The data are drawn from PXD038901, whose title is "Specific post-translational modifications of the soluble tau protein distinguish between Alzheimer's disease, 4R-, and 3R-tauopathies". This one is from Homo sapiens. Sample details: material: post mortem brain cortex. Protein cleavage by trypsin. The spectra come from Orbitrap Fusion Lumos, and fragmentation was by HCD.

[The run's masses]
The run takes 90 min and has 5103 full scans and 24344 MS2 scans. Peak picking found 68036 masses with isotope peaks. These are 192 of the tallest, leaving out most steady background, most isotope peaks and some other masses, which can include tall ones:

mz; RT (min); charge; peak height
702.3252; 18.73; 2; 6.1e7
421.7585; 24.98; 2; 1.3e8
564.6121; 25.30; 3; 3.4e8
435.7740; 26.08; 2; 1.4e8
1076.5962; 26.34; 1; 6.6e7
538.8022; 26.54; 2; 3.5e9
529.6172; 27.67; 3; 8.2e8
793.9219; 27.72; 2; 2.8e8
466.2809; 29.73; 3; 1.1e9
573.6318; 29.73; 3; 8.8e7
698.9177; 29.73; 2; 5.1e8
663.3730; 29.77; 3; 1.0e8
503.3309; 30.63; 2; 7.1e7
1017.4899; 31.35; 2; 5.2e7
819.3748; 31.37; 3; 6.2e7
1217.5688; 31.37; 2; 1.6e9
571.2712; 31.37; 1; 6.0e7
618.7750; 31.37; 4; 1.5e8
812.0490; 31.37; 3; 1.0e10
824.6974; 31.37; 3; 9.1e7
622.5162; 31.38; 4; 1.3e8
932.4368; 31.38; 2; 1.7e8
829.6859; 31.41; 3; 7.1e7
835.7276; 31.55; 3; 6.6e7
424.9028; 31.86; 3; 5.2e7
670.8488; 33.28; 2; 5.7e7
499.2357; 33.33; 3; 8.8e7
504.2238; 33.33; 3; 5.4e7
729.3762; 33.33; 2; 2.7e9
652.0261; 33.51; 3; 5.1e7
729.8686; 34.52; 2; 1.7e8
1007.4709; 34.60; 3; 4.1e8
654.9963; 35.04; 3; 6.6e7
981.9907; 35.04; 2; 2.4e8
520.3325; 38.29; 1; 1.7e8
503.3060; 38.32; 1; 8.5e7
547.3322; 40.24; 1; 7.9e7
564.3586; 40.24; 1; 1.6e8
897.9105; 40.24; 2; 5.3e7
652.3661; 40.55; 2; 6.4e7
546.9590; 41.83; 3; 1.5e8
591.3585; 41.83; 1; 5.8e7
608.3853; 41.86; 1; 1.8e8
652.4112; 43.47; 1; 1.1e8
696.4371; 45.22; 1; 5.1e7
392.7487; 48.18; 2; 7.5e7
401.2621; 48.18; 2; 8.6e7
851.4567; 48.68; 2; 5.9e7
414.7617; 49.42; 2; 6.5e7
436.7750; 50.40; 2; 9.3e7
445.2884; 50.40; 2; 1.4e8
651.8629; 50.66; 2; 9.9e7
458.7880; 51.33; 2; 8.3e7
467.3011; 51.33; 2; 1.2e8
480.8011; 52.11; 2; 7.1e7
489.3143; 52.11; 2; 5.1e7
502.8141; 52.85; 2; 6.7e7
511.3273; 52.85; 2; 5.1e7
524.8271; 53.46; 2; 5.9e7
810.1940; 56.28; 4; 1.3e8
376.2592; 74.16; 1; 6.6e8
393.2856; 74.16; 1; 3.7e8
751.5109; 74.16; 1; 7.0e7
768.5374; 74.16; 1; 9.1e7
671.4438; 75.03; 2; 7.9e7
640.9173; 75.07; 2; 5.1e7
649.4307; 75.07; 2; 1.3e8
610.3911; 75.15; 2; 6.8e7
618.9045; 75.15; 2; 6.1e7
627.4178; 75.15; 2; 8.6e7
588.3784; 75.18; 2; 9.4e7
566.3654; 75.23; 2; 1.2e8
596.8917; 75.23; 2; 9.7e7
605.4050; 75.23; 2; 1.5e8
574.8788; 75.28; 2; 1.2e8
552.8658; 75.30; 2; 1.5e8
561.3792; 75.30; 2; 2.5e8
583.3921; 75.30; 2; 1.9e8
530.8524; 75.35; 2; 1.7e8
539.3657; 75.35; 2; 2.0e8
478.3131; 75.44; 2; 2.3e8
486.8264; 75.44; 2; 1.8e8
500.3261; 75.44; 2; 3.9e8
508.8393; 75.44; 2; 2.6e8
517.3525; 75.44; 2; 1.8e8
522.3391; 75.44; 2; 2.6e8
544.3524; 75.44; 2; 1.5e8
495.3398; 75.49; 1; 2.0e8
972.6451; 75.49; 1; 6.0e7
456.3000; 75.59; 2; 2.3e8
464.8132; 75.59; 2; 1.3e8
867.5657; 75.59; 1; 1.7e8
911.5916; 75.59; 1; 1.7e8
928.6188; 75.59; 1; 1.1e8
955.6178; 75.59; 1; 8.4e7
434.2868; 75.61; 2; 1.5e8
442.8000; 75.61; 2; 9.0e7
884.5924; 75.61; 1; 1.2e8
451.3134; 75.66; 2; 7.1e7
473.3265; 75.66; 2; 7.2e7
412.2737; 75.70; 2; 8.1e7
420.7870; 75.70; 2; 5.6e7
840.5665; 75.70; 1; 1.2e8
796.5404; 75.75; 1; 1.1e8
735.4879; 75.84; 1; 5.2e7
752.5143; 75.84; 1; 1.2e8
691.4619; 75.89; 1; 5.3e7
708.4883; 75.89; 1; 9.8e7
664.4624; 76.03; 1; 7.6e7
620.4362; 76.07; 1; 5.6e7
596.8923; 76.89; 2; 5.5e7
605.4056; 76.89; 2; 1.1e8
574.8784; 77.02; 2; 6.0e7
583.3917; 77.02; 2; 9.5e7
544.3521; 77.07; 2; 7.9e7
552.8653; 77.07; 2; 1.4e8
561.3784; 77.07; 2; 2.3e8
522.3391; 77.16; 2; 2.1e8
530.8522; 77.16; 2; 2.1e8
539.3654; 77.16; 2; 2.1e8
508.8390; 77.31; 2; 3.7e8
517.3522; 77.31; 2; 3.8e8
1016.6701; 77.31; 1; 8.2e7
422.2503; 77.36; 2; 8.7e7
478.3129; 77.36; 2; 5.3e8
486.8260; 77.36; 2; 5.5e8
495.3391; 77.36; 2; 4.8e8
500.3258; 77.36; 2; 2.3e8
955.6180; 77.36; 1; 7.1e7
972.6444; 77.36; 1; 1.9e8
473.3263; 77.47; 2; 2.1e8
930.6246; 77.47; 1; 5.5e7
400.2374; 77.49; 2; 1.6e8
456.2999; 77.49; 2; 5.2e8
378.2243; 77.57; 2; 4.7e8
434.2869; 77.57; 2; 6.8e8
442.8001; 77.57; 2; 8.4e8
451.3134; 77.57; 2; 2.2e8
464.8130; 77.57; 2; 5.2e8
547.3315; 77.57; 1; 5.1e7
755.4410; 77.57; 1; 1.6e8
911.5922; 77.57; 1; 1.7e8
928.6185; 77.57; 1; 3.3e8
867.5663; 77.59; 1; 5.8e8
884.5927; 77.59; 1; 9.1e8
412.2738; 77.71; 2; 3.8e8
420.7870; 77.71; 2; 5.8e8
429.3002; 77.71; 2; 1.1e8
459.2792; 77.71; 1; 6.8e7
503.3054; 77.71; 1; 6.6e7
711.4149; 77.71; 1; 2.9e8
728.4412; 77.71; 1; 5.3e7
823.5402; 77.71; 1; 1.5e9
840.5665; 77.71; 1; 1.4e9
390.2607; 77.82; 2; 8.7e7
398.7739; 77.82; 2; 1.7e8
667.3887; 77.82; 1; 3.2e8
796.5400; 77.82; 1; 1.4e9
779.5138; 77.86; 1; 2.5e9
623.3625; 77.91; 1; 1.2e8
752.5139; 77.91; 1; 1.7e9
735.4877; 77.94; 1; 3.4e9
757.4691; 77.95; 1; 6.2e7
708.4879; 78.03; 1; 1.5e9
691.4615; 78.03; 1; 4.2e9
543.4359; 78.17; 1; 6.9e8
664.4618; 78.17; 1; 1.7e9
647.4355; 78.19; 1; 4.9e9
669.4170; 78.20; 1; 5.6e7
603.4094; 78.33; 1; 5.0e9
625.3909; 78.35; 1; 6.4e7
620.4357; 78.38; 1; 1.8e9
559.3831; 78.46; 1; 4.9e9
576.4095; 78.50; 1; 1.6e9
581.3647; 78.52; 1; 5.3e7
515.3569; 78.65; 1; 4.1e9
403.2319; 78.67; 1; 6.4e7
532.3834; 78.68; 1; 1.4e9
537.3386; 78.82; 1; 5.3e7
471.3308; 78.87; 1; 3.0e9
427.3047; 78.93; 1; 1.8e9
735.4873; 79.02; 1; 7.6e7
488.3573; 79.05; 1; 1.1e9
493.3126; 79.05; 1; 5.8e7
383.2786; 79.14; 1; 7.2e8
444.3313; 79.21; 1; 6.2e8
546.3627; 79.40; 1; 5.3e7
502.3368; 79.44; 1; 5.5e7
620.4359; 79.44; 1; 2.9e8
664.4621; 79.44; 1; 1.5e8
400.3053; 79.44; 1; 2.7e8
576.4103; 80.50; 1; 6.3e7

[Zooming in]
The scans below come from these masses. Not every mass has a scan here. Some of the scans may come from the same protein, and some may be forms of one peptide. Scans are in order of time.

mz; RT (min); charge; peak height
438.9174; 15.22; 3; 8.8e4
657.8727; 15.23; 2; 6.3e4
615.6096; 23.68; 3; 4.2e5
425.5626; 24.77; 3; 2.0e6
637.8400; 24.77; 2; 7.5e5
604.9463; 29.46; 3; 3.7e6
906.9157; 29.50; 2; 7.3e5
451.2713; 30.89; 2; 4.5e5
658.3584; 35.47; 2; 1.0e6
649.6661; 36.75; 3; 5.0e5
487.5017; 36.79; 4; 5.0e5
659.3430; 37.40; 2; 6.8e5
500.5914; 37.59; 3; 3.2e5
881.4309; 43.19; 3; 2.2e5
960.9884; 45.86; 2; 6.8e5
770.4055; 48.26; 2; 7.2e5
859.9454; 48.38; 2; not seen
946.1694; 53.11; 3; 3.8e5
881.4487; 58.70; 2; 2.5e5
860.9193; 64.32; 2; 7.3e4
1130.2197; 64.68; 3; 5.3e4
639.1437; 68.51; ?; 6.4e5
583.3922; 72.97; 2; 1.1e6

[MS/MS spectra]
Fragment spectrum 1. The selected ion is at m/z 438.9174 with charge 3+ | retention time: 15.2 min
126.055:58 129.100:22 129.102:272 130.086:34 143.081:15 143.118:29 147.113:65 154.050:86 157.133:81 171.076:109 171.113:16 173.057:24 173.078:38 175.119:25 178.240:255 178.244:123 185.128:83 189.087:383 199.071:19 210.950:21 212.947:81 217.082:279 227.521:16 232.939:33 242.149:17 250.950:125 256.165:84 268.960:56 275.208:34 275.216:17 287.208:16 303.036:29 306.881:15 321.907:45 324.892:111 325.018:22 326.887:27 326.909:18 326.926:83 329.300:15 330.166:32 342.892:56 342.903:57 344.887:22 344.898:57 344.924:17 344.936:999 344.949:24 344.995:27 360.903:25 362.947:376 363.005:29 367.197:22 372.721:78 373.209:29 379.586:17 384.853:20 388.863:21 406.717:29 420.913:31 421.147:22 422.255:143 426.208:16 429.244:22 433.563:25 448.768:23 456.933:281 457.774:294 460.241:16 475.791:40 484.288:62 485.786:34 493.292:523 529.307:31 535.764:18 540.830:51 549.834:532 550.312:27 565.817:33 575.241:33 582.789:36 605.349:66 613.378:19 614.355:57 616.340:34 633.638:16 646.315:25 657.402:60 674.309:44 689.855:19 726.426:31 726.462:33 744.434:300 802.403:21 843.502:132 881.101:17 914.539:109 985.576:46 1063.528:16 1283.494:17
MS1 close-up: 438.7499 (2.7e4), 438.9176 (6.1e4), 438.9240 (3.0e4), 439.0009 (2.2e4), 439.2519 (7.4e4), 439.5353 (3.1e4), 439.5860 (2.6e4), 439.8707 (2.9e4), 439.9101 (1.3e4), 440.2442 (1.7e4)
Call: SEIAAVSKRPEK
Assignment confidence: firm, 99%
Other contenders: none
Source protein: Trifunctional enzyme subunit alpha, mitochondrial (HADHA, P40939)
Fragment matches:
129.102,y1-H2O
130.086,y1-NH3
143.081,int. AA
143.118,int. AV-CO
147.113,y1
157.133,int. IA-CO
171.113,int. AV
185.128,int. IA
189.087,a2
199.071,b2-H2O
217.082,b2
242.149,int. AAV
256.165,int. IAA
330.166,b3
372.721,y6++
373.209,y3
422.255,y7++
448.768,y8-H2O++
457.774,y8++
484.288,y9-H2O++
493.292,y9++
529.307,y4
540.830,y10-H2O++
549.834,y10++
605.349,y11-H2O++
614.355,y11++
657.402,y5
726.426,y6-H2O
744.434,y6
843.502,y7
914.539,y8
985.576,y9

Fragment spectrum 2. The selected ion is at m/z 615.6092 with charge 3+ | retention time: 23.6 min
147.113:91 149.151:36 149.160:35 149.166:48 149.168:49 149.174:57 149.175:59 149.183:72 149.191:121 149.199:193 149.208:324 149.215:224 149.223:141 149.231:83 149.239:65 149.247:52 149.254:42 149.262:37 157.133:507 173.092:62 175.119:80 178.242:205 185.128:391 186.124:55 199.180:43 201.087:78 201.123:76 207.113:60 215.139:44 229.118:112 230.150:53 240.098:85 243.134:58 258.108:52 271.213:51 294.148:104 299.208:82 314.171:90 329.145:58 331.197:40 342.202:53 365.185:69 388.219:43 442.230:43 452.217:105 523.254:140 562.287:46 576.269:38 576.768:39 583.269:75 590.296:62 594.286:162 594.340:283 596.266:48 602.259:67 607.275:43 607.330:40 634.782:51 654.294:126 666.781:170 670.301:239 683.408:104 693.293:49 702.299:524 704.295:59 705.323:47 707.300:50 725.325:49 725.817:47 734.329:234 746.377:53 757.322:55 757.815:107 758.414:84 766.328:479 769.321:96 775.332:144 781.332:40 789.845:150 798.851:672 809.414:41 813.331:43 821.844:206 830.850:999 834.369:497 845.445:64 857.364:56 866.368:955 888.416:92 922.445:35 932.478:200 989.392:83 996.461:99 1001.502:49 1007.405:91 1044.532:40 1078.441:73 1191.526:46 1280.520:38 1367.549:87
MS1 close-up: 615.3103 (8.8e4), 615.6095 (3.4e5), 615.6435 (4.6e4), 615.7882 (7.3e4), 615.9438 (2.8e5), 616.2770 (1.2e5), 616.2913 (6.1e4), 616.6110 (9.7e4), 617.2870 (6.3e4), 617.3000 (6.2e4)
Call: LAEQAERYDDMASAM[Oxidation]K
Assignment confidence: good, 90%
Other contenders: none
Source protein: 14-3-3 protein eta (YWHAH, Q04917)
Fragment matches:
147.113,y1
157.133,a2
173.092,int. AE-CO
185.128,b2
201.087,int. AE
230.150,y2-CH4SO
240.098,int. EQ-H2O
258.108,int. EQ
294.148,y2
314.171,b3
329.145,int. AEQ
365.185,y3
388.219,y4-CH4SO
442.230,b4
452.217,y4
523.254,y5
590.296,y6-CH4SO
596.266,b10++
602.259,y10++
634.782,y11-CH4SO++
654.294,y6
666.781,y11++
670.301,y12-CH4SO++
693.293,y12-H2O++
702.299,y12++
705.323,y7-CH4SO
734.329,y13-CH4SO++
757.322,y13-H2O++
757.815,y13-NH3++
766.328,y13++
769.321,y7
798.851,y14-CH4SO++
821.844,y14-H2O++
830.850,y14++
834.369,y15-CH4SO++
857.364,y15-H2O++
866.368,y15++
1191.526,b10

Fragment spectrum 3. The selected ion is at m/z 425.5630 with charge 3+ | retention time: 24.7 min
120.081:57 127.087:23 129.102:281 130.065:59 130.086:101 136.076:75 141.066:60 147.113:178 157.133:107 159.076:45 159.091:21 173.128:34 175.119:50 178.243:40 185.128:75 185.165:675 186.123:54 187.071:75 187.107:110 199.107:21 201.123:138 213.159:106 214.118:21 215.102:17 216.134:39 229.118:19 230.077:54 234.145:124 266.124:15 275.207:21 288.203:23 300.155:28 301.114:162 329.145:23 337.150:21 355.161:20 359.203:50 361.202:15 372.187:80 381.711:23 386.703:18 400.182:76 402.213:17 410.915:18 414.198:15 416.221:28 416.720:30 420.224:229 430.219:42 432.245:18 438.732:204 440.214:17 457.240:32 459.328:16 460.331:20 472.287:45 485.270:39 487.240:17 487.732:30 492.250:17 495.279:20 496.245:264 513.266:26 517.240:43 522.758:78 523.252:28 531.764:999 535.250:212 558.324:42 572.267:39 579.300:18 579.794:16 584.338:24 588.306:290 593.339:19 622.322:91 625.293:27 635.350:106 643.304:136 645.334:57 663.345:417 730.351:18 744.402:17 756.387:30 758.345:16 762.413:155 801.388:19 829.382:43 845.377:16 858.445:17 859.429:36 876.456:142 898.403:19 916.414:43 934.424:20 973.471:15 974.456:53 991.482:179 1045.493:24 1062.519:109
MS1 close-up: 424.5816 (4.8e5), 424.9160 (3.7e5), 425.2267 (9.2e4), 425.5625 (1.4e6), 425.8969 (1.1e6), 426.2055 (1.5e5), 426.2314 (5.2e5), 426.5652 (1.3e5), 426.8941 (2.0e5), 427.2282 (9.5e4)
Call: VIADNVKDWSK
Assignment confidence: firm, 99%
Other contenders: none
Source protein: Triosephosphate isomerase (TPI1, P60174)
Fragment matches:
129.102,y1-H2O
130.086,y1-NH3
147.113,y1
157.133,int. IA-CO
159.076,int. AD-CO
159.091,immonium W
185.128,int. IA
185.165,a2
186.123,int. NV-CO
187.071,int. AD
213.159,b2
214.118,int. NV
216.134,y2-H2O
230.077,int. DN
234.145,y2
300.155,int. IAD
301.114,int. ADN
329.145,int. DNV
381.711,y6++
400.182,int. ADNV
402.213,y3-H2O
414.198,int. IADN
420.224,y3
430.219,y7-NH3++
438.732,y7++
457.240,int. DNVK
485.270,a5
487.240,y8-H2O++
487.732,y8-NH3++
496.245,y8++
513.266,b5
517.240,y4-H2O
522.758,y9-H2O++
523.252,y9-NH3++
531.764,y9++
535.250,y4
579.300,y10-H2O++
579.794,y10-NH3++
588.306,y10++
645.334,y5-H2O
663.345,y5
744.402,y6-H2O
762.413,y6
858.445,y7-H2O
859.429,y7-NH3
876.456,y7
973.471,y8-H2O
974.456,y8-NH3
991.482,y8
1045.493,y9-NH3
1062.519,y9

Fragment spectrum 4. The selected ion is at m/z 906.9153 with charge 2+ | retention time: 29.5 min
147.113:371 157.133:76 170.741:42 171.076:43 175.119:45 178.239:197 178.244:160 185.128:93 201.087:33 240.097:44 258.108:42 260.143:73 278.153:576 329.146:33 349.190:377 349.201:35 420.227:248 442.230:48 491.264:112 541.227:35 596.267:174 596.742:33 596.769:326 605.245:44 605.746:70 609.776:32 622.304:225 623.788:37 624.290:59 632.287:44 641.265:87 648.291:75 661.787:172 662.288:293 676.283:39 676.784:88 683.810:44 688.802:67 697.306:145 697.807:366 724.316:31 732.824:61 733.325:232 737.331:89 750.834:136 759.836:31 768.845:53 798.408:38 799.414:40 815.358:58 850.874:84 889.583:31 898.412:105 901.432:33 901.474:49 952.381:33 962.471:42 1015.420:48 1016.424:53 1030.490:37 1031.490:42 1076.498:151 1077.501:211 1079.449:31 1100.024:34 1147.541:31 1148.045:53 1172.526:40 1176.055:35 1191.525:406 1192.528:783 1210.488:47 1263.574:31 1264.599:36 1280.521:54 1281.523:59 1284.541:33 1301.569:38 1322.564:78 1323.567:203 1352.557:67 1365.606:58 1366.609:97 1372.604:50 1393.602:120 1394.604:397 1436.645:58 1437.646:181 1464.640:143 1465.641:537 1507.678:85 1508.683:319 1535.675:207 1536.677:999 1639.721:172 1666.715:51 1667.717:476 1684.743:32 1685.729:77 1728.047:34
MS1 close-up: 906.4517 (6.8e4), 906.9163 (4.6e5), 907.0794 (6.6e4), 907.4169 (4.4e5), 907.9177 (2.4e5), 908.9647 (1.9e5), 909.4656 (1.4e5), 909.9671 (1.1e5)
Call: LAEQAERYDDMAAAMK
Assignment confidence: firm, 99%
Other contenders: none
Source protein: 14-3-3 protein beta/alpha (YWHAB, P31946) (or a close relative)
Fragment matches:
147.113,y1
157.133,a2
185.128,b2
260.143,y2-H2O
278.153,y2
329.146,int. AEQ
349.190,y3
420.227,y4
442.230,b4
491.264,y5
596.267,b10++
622.304,y6
661.787,b11++
697.306,b12++
724.316,b13-NH3++
732.824,b13++
737.331,y7
759.836,b14-NH3++
798.408,b7
1015.420,y9
1016.424,y9 13C
1076.498,b9
1191.525,b10
1322.564,b11
1365.606,a12
1366.609,a12 13C
1393.602,b12
1436.645,a13
1464.640,b13
1507.678,a14
1535.675,b14
1666.715,b15

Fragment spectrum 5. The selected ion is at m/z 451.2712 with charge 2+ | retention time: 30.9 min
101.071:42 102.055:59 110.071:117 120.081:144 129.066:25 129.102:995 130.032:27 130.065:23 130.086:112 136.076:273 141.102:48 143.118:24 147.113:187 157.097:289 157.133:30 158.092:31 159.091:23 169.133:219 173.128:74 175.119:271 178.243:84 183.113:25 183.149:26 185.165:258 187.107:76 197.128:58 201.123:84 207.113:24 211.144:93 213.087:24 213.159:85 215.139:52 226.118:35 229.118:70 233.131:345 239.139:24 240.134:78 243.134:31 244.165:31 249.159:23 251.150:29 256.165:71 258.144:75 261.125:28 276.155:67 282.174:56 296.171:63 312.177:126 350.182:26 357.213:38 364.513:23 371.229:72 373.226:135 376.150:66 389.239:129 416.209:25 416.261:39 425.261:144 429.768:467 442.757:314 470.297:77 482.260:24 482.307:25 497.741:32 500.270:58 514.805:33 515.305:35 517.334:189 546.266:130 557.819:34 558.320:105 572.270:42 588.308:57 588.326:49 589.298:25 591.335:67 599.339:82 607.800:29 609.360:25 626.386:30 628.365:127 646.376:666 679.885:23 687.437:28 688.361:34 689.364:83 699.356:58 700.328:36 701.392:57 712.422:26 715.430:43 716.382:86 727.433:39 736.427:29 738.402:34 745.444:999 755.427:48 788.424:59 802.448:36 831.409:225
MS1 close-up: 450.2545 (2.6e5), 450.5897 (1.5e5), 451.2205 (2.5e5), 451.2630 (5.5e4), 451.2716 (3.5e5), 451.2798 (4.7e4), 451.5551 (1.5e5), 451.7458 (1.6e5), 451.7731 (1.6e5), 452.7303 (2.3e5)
Call: [Carbamyl]-IVEKLEK
Assignment confidence: good, 85%
Other contenders: none of these (speculative, 15%)
Source protein: Trifunctional enzyme subunit alpha, mitochondrial (HADHA, P40939) (or a close relative)
Fragment matches:
102.055,immonium E
129.102,a1
130.086,y1-NH3
147.113,y1
157.097,b1
201.123,int. VE-CO
215.139,int. LE-CO
229.118,int. VE
243.134,int. LE
256.165,b2
258.144,y2-H2O
276.155,y2
357.213,a3
371.229,y3-H2O
373.226,y6++
389.239,y3
442.757,p-NH3++
470.297,int. VEKL
500.270,int. EKLE
517.334,y4
609.360,b5-NH3
626.386,b5
628.365,y5-H2O
646.376,y5
727.433,y6-H2O
738.402,b6-NH3
745.444,y6
755.427,b6

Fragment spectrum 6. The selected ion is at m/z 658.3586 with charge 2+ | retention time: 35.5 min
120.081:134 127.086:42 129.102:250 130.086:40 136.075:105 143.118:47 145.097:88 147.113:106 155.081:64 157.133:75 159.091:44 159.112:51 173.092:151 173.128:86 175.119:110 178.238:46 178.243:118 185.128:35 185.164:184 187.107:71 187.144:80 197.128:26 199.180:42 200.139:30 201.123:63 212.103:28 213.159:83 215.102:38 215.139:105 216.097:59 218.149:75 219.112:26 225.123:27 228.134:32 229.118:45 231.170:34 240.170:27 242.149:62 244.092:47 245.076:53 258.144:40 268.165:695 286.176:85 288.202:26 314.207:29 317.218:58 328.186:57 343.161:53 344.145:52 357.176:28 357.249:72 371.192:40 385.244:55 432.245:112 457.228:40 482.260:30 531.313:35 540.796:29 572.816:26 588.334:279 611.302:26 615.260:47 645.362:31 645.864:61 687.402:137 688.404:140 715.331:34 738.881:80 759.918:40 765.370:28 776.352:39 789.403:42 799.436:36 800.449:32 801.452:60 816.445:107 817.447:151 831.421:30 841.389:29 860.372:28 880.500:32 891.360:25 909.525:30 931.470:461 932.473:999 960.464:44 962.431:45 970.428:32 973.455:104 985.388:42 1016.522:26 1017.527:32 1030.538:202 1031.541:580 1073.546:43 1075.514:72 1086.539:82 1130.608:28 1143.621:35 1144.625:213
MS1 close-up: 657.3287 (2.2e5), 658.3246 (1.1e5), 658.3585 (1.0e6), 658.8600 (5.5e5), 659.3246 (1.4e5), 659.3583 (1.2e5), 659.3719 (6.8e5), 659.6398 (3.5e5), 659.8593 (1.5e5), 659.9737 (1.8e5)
Call: ATLVDEVGVDVAK
Assignment confidence: firm, 99%
Other contenders: none
Source protein: Trifunctional enzyme subunit alpha, mitochondrial (HADHA, P40939)
Fragment matches:
129.102,y1-H2O
130.086,y1-NH3
145.097,a2
147.113,y1
155.081,b2-H2O
173.092,b2
200.139,y2-H2O
201.123,y2-NH3
218.149,y2
268.165,b3-H2O
286.176,b3
314.207,int. TLV
317.218,y3
328.186,int. LVD
344.145,int. VDE
357.249,a4
371.192,int. VGVD
385.244,b4
432.245,y4
457.228,int. LVDE
482.260,b5-H2O
531.313,y5
588.334,y6
611.302,b6-H2O
687.402,y7
816.445,y8
931.470,y9
1030.538,y10
1143.621,y11

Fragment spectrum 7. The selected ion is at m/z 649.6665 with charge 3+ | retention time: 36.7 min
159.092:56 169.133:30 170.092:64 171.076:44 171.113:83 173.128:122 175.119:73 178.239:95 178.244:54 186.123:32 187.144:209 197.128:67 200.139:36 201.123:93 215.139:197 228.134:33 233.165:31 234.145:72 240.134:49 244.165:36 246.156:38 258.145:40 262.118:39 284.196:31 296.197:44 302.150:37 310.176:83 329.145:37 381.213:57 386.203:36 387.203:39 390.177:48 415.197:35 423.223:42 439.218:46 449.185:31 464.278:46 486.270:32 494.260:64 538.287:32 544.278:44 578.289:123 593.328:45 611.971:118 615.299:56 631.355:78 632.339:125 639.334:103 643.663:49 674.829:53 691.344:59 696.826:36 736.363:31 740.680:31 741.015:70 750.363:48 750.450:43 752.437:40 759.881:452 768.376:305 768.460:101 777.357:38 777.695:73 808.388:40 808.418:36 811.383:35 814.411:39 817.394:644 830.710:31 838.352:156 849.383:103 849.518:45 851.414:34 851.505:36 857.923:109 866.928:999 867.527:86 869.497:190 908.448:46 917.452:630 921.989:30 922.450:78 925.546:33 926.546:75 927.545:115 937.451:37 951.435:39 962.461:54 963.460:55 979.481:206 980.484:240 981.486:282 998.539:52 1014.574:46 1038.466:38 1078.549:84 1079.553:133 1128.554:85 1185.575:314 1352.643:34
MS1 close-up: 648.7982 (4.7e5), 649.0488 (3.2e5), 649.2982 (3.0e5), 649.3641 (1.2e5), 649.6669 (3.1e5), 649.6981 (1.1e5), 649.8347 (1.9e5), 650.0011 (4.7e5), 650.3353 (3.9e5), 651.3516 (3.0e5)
Call: LTVDGLEKERDFYFSK
Assignment confidence: firm, 99%
Other contenders: none
Source protein: Microtubule-associated protein RP/EB family member 3 (MAPRE3, Q9UPY8)
Fragment matches:
187.144,a2
197.128,b2-H2O
215.139,b2
234.145,y2
296.197,b3-H2O
381.213,y3
544.278,y4
578.289,y14+++
611.971,y15+++
643.663,p-H2O+++
674.829,y10++
691.344,y5
759.881,y12++
808.388,y13-H2O++
817.394,y13++
857.923,y14-H2O++
866.928,y14++
908.448,y15-H2O++
917.452,y15++

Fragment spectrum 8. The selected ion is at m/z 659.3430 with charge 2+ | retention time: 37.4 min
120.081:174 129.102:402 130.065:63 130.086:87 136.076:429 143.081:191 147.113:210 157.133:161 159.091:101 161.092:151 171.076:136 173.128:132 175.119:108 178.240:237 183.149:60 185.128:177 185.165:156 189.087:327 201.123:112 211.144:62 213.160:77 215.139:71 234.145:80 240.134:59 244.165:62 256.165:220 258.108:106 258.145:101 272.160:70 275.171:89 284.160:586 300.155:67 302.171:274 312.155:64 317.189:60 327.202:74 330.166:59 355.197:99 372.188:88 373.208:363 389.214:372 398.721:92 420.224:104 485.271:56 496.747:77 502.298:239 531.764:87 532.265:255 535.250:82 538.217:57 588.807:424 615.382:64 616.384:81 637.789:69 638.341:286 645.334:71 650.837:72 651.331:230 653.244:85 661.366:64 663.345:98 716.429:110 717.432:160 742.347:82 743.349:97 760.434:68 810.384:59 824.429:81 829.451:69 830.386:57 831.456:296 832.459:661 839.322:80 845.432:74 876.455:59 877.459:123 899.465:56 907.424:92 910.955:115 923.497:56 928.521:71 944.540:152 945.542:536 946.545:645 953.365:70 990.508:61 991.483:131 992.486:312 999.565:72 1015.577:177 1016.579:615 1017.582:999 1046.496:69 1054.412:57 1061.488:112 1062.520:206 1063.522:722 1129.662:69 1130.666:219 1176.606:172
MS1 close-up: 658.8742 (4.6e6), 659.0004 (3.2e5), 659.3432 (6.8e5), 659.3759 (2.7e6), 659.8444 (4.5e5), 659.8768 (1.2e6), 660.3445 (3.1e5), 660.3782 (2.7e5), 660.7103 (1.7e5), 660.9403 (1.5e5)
Call: [Carbamyl]-VIADNVKDWSK
Assignment confidence: tentative, 40%
Other contenders: none of these (tentative, 60%)
Source protein: Triosephosphate isomerase (TPI1, P60174), if the peptide is right
Fragment matches:
129.102,y1-H2O
130.086,y1-NH3
143.081,b1
147.113,y1
159.091,immonium W
234.145,y2
256.165,b2
327.202,b3
420.224,y3
531.764,y9++
535.250,y4
645.334,y5-H2O
663.345,y5
876.455,y7
991.483,y8
1062.520,y9

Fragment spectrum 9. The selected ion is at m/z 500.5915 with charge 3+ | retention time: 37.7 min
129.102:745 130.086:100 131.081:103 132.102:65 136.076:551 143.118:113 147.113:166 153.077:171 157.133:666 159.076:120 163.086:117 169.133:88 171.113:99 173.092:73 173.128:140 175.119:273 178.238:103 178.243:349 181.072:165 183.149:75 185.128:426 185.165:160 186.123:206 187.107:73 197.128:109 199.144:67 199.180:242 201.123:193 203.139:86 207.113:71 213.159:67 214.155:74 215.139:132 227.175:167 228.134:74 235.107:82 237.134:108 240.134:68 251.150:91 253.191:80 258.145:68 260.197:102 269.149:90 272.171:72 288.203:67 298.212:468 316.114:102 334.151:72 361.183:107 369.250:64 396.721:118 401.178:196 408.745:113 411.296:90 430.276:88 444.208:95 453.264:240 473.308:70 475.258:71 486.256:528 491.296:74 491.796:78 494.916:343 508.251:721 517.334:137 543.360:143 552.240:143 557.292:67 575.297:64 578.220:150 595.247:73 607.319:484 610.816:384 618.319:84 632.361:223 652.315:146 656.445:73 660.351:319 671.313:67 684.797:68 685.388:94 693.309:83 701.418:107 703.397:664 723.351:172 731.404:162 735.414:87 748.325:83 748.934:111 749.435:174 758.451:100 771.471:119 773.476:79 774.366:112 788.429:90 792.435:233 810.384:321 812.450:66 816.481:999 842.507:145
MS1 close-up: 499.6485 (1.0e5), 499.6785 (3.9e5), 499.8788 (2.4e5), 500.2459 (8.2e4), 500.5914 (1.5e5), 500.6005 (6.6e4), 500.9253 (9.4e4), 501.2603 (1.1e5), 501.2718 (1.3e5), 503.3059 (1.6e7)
Call: [Carbamyl]-HVAEDLGKVFGER
Assignment confidence: good, 90%
Other contenders: none
Source protein: Trifunctional enzyme subunit alpha, mitochondrial (HADHA, P40939)
Fragment matches:
153.077,a1
175.119,y1
181.072,b1
316.114,int. AED
361.183,y3
396.721,y7++
453.264,y8++
494.916,p-NH3+++
508.251,y4
575.297,y10++
595.247,b5
607.319,y5
610.816,y11++
660.351,y12++
735.414,y6
792.435,y7

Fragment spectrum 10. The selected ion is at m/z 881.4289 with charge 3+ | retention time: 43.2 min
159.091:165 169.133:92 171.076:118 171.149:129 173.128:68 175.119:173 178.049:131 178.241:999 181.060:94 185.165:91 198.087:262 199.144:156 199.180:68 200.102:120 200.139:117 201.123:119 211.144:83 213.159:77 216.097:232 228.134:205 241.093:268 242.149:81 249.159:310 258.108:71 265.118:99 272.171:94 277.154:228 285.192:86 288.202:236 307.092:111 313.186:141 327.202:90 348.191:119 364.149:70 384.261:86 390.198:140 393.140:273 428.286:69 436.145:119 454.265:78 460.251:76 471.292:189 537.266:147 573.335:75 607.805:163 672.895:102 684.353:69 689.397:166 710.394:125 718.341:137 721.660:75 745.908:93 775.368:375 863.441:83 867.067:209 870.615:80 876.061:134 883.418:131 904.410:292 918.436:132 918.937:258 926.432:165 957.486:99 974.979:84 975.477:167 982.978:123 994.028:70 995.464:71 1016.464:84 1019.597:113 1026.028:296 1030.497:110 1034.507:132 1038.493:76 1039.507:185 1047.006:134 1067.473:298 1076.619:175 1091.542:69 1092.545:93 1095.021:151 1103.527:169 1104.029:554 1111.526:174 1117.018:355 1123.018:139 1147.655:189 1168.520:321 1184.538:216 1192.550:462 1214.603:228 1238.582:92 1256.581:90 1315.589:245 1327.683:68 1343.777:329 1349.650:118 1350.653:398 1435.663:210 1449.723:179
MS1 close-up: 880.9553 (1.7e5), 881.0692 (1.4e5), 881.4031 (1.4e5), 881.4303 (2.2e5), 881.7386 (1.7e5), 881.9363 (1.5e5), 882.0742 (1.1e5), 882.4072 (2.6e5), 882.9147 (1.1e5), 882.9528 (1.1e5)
Call: VVTEKSPTDWALFTYEGNSNDIR
Assignment confidence: firm, 99%
Other contenders: none
Source protein: Drebrin-like protein (DBNL, Q9UJU6)
Fragment matches:
159.091,immonium W
171.149,a2
175.119,y1
199.144,b2
288.202,y2
607.805,b11++
718.341,y6
775.368,y7
904.410,y8
957.486,b9
1067.473,y9
1111.526,b20-H2O++
1168.520,y10
1214.603,b11
1315.589,y11
1327.683,b12

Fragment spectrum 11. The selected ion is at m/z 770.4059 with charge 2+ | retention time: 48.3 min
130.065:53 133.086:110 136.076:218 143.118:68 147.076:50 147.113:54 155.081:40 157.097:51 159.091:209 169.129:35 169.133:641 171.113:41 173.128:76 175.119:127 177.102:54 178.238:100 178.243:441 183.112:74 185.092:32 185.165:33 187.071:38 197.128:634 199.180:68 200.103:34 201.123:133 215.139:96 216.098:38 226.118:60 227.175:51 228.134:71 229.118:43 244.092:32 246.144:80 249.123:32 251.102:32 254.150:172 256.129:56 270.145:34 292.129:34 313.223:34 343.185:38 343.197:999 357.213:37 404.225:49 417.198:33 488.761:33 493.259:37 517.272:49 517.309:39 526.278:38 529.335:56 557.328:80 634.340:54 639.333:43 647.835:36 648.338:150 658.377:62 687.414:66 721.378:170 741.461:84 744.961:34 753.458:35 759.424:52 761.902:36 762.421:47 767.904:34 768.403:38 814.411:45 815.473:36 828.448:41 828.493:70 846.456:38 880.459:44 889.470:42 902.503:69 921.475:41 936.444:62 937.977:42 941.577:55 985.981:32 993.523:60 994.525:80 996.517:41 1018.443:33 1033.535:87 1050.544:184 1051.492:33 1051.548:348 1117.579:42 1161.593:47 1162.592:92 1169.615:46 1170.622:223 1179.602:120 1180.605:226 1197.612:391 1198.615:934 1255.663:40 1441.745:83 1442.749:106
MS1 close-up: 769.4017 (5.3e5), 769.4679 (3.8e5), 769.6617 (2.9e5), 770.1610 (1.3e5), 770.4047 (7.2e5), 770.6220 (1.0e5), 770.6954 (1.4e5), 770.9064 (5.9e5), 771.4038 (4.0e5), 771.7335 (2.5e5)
Call: KLDSLTTSFGFPVGA
Assignment confidence: firm, 99%
Other contenders: none
Source protein: Trifunctional enzyme subunit alpha, mitochondrial (HADHA, P40939)
Fragment matches:
147.076,y2
228.134,y3-H2O
246.144,y3
254.150,int. PVG
292.129,int. SFG
343.197,y4
357.213,b3
417.198,int. DSLT
529.335,a5
557.328,b5
647.835,b12++
658.377,b6
759.424,b7
828.448,b8-H2O
846.456,b8
993.523,b9
1050.544,b10
1169.615,a11
1179.602,b11-H2O
1197.612,b11

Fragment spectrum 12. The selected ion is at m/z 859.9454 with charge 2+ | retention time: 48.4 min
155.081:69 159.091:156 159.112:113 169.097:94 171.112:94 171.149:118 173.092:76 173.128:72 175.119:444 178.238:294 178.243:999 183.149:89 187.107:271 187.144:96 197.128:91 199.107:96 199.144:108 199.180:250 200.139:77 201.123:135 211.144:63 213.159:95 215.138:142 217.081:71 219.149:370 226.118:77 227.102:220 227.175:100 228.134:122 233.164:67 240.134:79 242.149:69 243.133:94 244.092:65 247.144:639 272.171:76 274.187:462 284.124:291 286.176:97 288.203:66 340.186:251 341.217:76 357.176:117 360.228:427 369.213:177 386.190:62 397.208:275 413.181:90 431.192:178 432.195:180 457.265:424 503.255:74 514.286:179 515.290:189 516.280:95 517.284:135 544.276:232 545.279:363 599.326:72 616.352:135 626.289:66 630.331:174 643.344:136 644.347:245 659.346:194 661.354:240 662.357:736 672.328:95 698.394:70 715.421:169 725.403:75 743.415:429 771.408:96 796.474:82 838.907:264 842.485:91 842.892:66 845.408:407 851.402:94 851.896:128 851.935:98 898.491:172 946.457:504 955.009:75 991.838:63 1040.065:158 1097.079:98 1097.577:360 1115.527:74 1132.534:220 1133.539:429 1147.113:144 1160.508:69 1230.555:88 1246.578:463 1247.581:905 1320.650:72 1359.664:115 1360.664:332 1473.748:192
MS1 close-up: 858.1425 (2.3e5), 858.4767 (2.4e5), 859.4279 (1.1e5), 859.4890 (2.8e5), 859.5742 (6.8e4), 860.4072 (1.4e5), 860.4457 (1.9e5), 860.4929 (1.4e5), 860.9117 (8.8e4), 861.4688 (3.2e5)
Call: FVLINWTGEGVNDVR
Assignment confidence: firm, 99%
Other contenders: none
Source protein: Drebrin-like protein (DBNL, Q9UJU6)
Fragment matches:
159.091,immonium W
175.119,y1
219.149,a2
244.092,int. GEG
247.144,b2
274.187,y2
341.217,int. LIN
360.228,b3
503.255,y4
659.346,y6
845.408,y8
946.457,y9
1132.534,y10
1246.578,y11
1359.664,y12

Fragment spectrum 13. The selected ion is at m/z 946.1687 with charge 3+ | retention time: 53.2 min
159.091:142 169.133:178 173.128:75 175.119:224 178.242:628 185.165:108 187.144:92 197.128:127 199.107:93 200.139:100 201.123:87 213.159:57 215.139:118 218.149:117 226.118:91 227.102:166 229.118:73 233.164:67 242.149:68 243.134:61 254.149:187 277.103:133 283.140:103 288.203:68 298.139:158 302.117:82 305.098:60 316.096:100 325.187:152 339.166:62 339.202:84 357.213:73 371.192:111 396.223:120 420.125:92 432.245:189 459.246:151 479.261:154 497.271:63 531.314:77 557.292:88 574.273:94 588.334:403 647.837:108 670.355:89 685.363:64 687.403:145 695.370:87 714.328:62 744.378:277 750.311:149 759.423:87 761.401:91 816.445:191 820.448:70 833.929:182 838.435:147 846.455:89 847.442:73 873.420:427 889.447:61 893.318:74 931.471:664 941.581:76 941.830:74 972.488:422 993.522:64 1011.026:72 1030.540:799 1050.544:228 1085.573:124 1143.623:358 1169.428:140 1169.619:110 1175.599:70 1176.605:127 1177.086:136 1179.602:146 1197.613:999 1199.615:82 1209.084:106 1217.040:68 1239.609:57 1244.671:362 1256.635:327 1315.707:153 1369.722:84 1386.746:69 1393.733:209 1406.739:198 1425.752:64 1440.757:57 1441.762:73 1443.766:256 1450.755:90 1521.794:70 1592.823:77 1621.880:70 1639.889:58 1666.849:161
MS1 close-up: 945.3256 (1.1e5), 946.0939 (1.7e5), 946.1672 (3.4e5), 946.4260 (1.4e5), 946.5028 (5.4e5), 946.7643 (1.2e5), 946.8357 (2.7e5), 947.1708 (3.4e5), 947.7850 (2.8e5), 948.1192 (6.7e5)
Compared with scan 11, the neutral mass is about 1296.69 Da heavier. Shared peaks include scan 11's b3, b7, b8, b9, b10, b11 and b12++. Moved by the same mass: scan 11's y2 to 1443.766 (y15 here), y4 to 1639.889 (y17 here).
Call: KLDSLTTSFGFPVGAATLVDEVGVDVAK
Assignment confidence: firm, 99%
Other contenders: none
Source protein: Trifunctional enzyme subunit alpha, mitochondrial (HADHA, P40939)
Fragment matches:
169.133,int. PV-CO
185.165,int. LV-CO
187.144,int. LT-CO
197.128,int. PV
200.139,y2-H2O
201.123,y2-NH3
213.159,int. LV
215.139,int. LT
218.149,y2
229.118,int. LD
254.149,int. PVG
325.187,int. PVGA
339.202,b3-H2O
357.213,b3
371.192,int. VGVD
396.223,int. PVGAA
432.245,y4
497.271,int. PVGAAT
531.314,y5
588.334,y6
647.837,b12++
685.363,y14-NH3++
687.403,y7
759.423,b7
761.401,b15++
816.445,y8
820.448,y17++
838.435,b17-H2O++
846.455,b8
847.442,b17++
931.471,y9
993.522,b9
1011.026,b20++
1030.540,y10
1050.544,b10
1143.623,y11
1169.619,a11
1179.602,b11-H2O
1197.613,b11
1244.671,y12
1315.707,y13
1369.722,y14-NH3
1386.746,y14
1393.733,b13
1425.752,y15-H2O
1443.766,y15
1450.755,b14
1521.794,b15
1592.823,b16
1621.880,y17-H2O
1639.889,y17

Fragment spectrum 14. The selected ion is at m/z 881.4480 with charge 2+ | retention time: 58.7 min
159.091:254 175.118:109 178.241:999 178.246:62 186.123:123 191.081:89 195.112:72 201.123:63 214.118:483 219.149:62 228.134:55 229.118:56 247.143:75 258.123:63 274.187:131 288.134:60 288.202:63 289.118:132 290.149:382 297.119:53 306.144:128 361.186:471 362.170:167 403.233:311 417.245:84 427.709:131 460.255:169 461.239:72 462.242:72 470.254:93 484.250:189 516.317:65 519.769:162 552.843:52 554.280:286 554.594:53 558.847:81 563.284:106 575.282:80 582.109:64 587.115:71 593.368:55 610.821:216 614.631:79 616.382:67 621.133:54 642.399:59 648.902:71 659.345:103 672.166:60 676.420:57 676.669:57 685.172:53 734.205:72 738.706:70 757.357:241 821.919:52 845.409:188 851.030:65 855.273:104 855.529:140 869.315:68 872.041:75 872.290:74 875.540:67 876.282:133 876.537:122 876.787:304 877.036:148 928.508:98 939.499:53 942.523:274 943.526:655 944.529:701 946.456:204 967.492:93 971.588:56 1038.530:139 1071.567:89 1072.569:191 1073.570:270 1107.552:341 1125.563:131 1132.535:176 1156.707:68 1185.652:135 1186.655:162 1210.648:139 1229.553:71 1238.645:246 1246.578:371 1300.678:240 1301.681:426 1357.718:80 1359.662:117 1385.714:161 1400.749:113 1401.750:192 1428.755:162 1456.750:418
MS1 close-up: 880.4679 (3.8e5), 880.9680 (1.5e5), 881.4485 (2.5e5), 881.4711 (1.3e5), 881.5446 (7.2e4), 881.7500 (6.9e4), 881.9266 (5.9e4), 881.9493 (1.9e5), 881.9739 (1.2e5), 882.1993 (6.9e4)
Against scan 12, this peptide measures about 43.01 Da heavier. Recurring here: that scan's y1, y2, y6, y8, y9, y10, y11 and y12. Shifted by that mass: scan 12's b2 to 290.149, b3 to 403.233.
Call: [Carbamyl]-FVLINWTGEGVNDVR
Assignment confidence: good, 85%
Other contenders: none of these (speculative, 15%)
Source protein: Drebrin-like protein (DBNL, Q9UJU6)
Fragment matches:
159.091,immonium W
175.118,y1
191.081,b1
274.187,y2
290.149,b2
403.233,b3
516.317,b4
659.345,y6
845.409,y8
946.456,y9
1132.535,y10
1229.553,y11-NH3
1246.578,y11
1359.662,y12

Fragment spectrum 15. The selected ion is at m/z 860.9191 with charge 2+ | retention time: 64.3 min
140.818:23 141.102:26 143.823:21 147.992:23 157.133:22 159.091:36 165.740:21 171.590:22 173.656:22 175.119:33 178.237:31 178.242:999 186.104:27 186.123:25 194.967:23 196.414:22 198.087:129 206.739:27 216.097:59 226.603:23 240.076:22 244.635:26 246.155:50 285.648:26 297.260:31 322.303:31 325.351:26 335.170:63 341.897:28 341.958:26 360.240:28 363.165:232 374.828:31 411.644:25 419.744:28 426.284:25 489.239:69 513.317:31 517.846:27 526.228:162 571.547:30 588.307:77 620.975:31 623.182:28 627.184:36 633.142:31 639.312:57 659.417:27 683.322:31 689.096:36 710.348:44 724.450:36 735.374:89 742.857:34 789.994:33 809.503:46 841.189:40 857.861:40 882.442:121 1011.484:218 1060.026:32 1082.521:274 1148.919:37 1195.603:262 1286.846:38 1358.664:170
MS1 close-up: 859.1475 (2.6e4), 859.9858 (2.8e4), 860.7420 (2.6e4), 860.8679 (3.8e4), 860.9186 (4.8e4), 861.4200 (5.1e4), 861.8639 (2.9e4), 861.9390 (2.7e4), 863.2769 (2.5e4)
Call: [Carbamyl]-TAFYLAEFFVNEAR
Assignment confidence: good, 90%
Other contenders: none
Source protein: Gamma-glutamyl hydrolase (GGH, Q92820)
Fragment matches:
175.119,y1
198.087,b2-H2O
216.097,b2
246.155,y2
335.170,a3
363.165,b3
489.239,y4
526.228,b4
588.307,y5
639.312,b5
710.348,b6
735.374,y6
882.442,y7
1011.484,y8
1082.521,y9
1195.603,y10
1358.664,y11

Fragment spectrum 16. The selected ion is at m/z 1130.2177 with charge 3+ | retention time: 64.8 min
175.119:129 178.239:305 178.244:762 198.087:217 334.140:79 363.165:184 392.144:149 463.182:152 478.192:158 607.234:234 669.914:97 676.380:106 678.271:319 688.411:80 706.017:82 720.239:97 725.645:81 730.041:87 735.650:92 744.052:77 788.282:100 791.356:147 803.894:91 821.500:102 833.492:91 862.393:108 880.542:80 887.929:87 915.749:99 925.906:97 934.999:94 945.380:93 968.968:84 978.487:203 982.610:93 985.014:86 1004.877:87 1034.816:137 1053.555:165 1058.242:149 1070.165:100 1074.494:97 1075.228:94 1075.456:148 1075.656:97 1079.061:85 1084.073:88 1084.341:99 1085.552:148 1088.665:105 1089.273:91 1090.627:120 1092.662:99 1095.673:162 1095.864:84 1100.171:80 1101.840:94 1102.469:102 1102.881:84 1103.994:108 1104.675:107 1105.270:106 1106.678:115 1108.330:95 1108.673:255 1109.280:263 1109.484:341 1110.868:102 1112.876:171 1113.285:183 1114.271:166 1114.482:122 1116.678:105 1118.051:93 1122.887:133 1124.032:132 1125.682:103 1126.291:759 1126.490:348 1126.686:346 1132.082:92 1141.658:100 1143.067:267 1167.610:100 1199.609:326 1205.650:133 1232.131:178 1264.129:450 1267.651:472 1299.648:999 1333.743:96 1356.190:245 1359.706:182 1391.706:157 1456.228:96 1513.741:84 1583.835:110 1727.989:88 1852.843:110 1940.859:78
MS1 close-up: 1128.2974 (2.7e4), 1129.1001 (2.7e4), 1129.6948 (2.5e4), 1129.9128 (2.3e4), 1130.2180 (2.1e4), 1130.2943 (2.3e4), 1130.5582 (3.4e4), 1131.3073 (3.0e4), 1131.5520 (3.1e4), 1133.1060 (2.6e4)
Call: [Carbamyl]-TAFDEAIAELDTLNEESYKDSTLIM[Oxidation]QLLR
Assignment confidence: good, 90%
Other contenders: none
Source protein: 14-3-3 protein beta/alpha (YWHAB, P31946)
Fragment matches:
175.119,y1
198.087,b2-H2O
334.140,int. AFD
363.165,b3
392.144,int. FDE
463.182,int. AFDE
478.192,b4
607.234,b5
676.380,y5
678.271,b6
791.356,b7
862.393,b8
978.487,y16++
1053.555,y18-CH4SO++
1085.552,y18++
1090.627,y9
1141.658,y10-CH4SO
1143.067,y19++
1167.610,y20-CH4SO++
1199.609,y20++
1205.650,y10
1232.131,y21-CH4SO++
1264.129,y21++
1267.651,y22-CH4SO++
1299.648,y22++
1333.743,y11
1356.190,y23++
1359.706,y24-CH4SO++
1391.706,y24++
1456.228,y25++
1513.741,y26++
1583.835,y13

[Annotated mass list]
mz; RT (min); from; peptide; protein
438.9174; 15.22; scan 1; SEIAAVSKRPEK; HADHA
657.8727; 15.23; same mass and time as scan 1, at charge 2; SEIAAVSKRPEK; HADHA
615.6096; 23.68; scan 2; LAEQAERYDDMASAM[Oxidation]K; YWHAH
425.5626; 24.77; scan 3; VIADNVKDWSK; TPI1
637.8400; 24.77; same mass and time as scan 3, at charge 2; VIADNVKDWSK; TPI1
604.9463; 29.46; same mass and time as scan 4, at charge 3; LAEQAERYDDMAAAMK; YWHAB (or a close relative)
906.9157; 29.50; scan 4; LAEQAERYDDMAAAMK; YWHAB (or a close relative)
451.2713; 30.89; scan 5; [Carbamyl]-IVEKLEK; HADHA (or a close relative)
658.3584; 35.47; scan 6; ATLVDEVGVDVAK; HADHA
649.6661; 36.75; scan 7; LTVDGLEKERDFYFSK; MAPRE3
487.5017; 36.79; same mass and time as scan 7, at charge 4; LTVDGLEKERDFYFSK; MAPRE3
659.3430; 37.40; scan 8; [Carbamyl]-VIADNVKDWSK (only a guess); TPI1, if the peptide is right
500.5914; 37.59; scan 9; [Carbamyl]-HVAEDLGKVFGER; HADHA
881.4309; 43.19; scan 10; VVTEKSPTDWALFTYEGNSNDIR; DBNL
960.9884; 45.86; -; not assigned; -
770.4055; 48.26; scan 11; KLDSLTTSFGFPVGA; HADHA
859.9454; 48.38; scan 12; FVLINWTGEGVNDVR; DBNL
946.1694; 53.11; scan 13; KLDSLTTSFGFPVGAATLVDEVGVDVAK; HADHA
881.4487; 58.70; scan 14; [Carbamyl]-FVLINWTGEGVNDVR; DBNL
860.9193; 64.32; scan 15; [Carbamyl]-TAFYLAEFFVNEAR; GGH
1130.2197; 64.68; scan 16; [Carbamyl]-TAFDEAIAELDTLNEESYKDSTLIM[Oxidation]QLLR; YWHAB
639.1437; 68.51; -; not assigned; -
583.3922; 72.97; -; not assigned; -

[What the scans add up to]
- Scans 1, 5, 6, 9, 11 and 13: 6 peptides of Trifunctional enzyme subunit alpha, mitochondrial (HADHA, P40939). These scans cover residues 126-132, 482-493 and 570-610 of its 763 residues. 1 of the peptides could also come from a close relative.
- Scans 4 and 16: 2 peptides of 14-3-3 protein beta/alpha (YWHAB, P31946). These scans cover residues 14-29 and 196-224 of its 246 residues. 1 of the peptides could also come from a close relative.
- Scans 10, 12 and 14: 2 peptides of Drebrin-like protein (DBNL, Q9UJU6). These scans cover residues 19-41 and 79-93 of its 430 residues.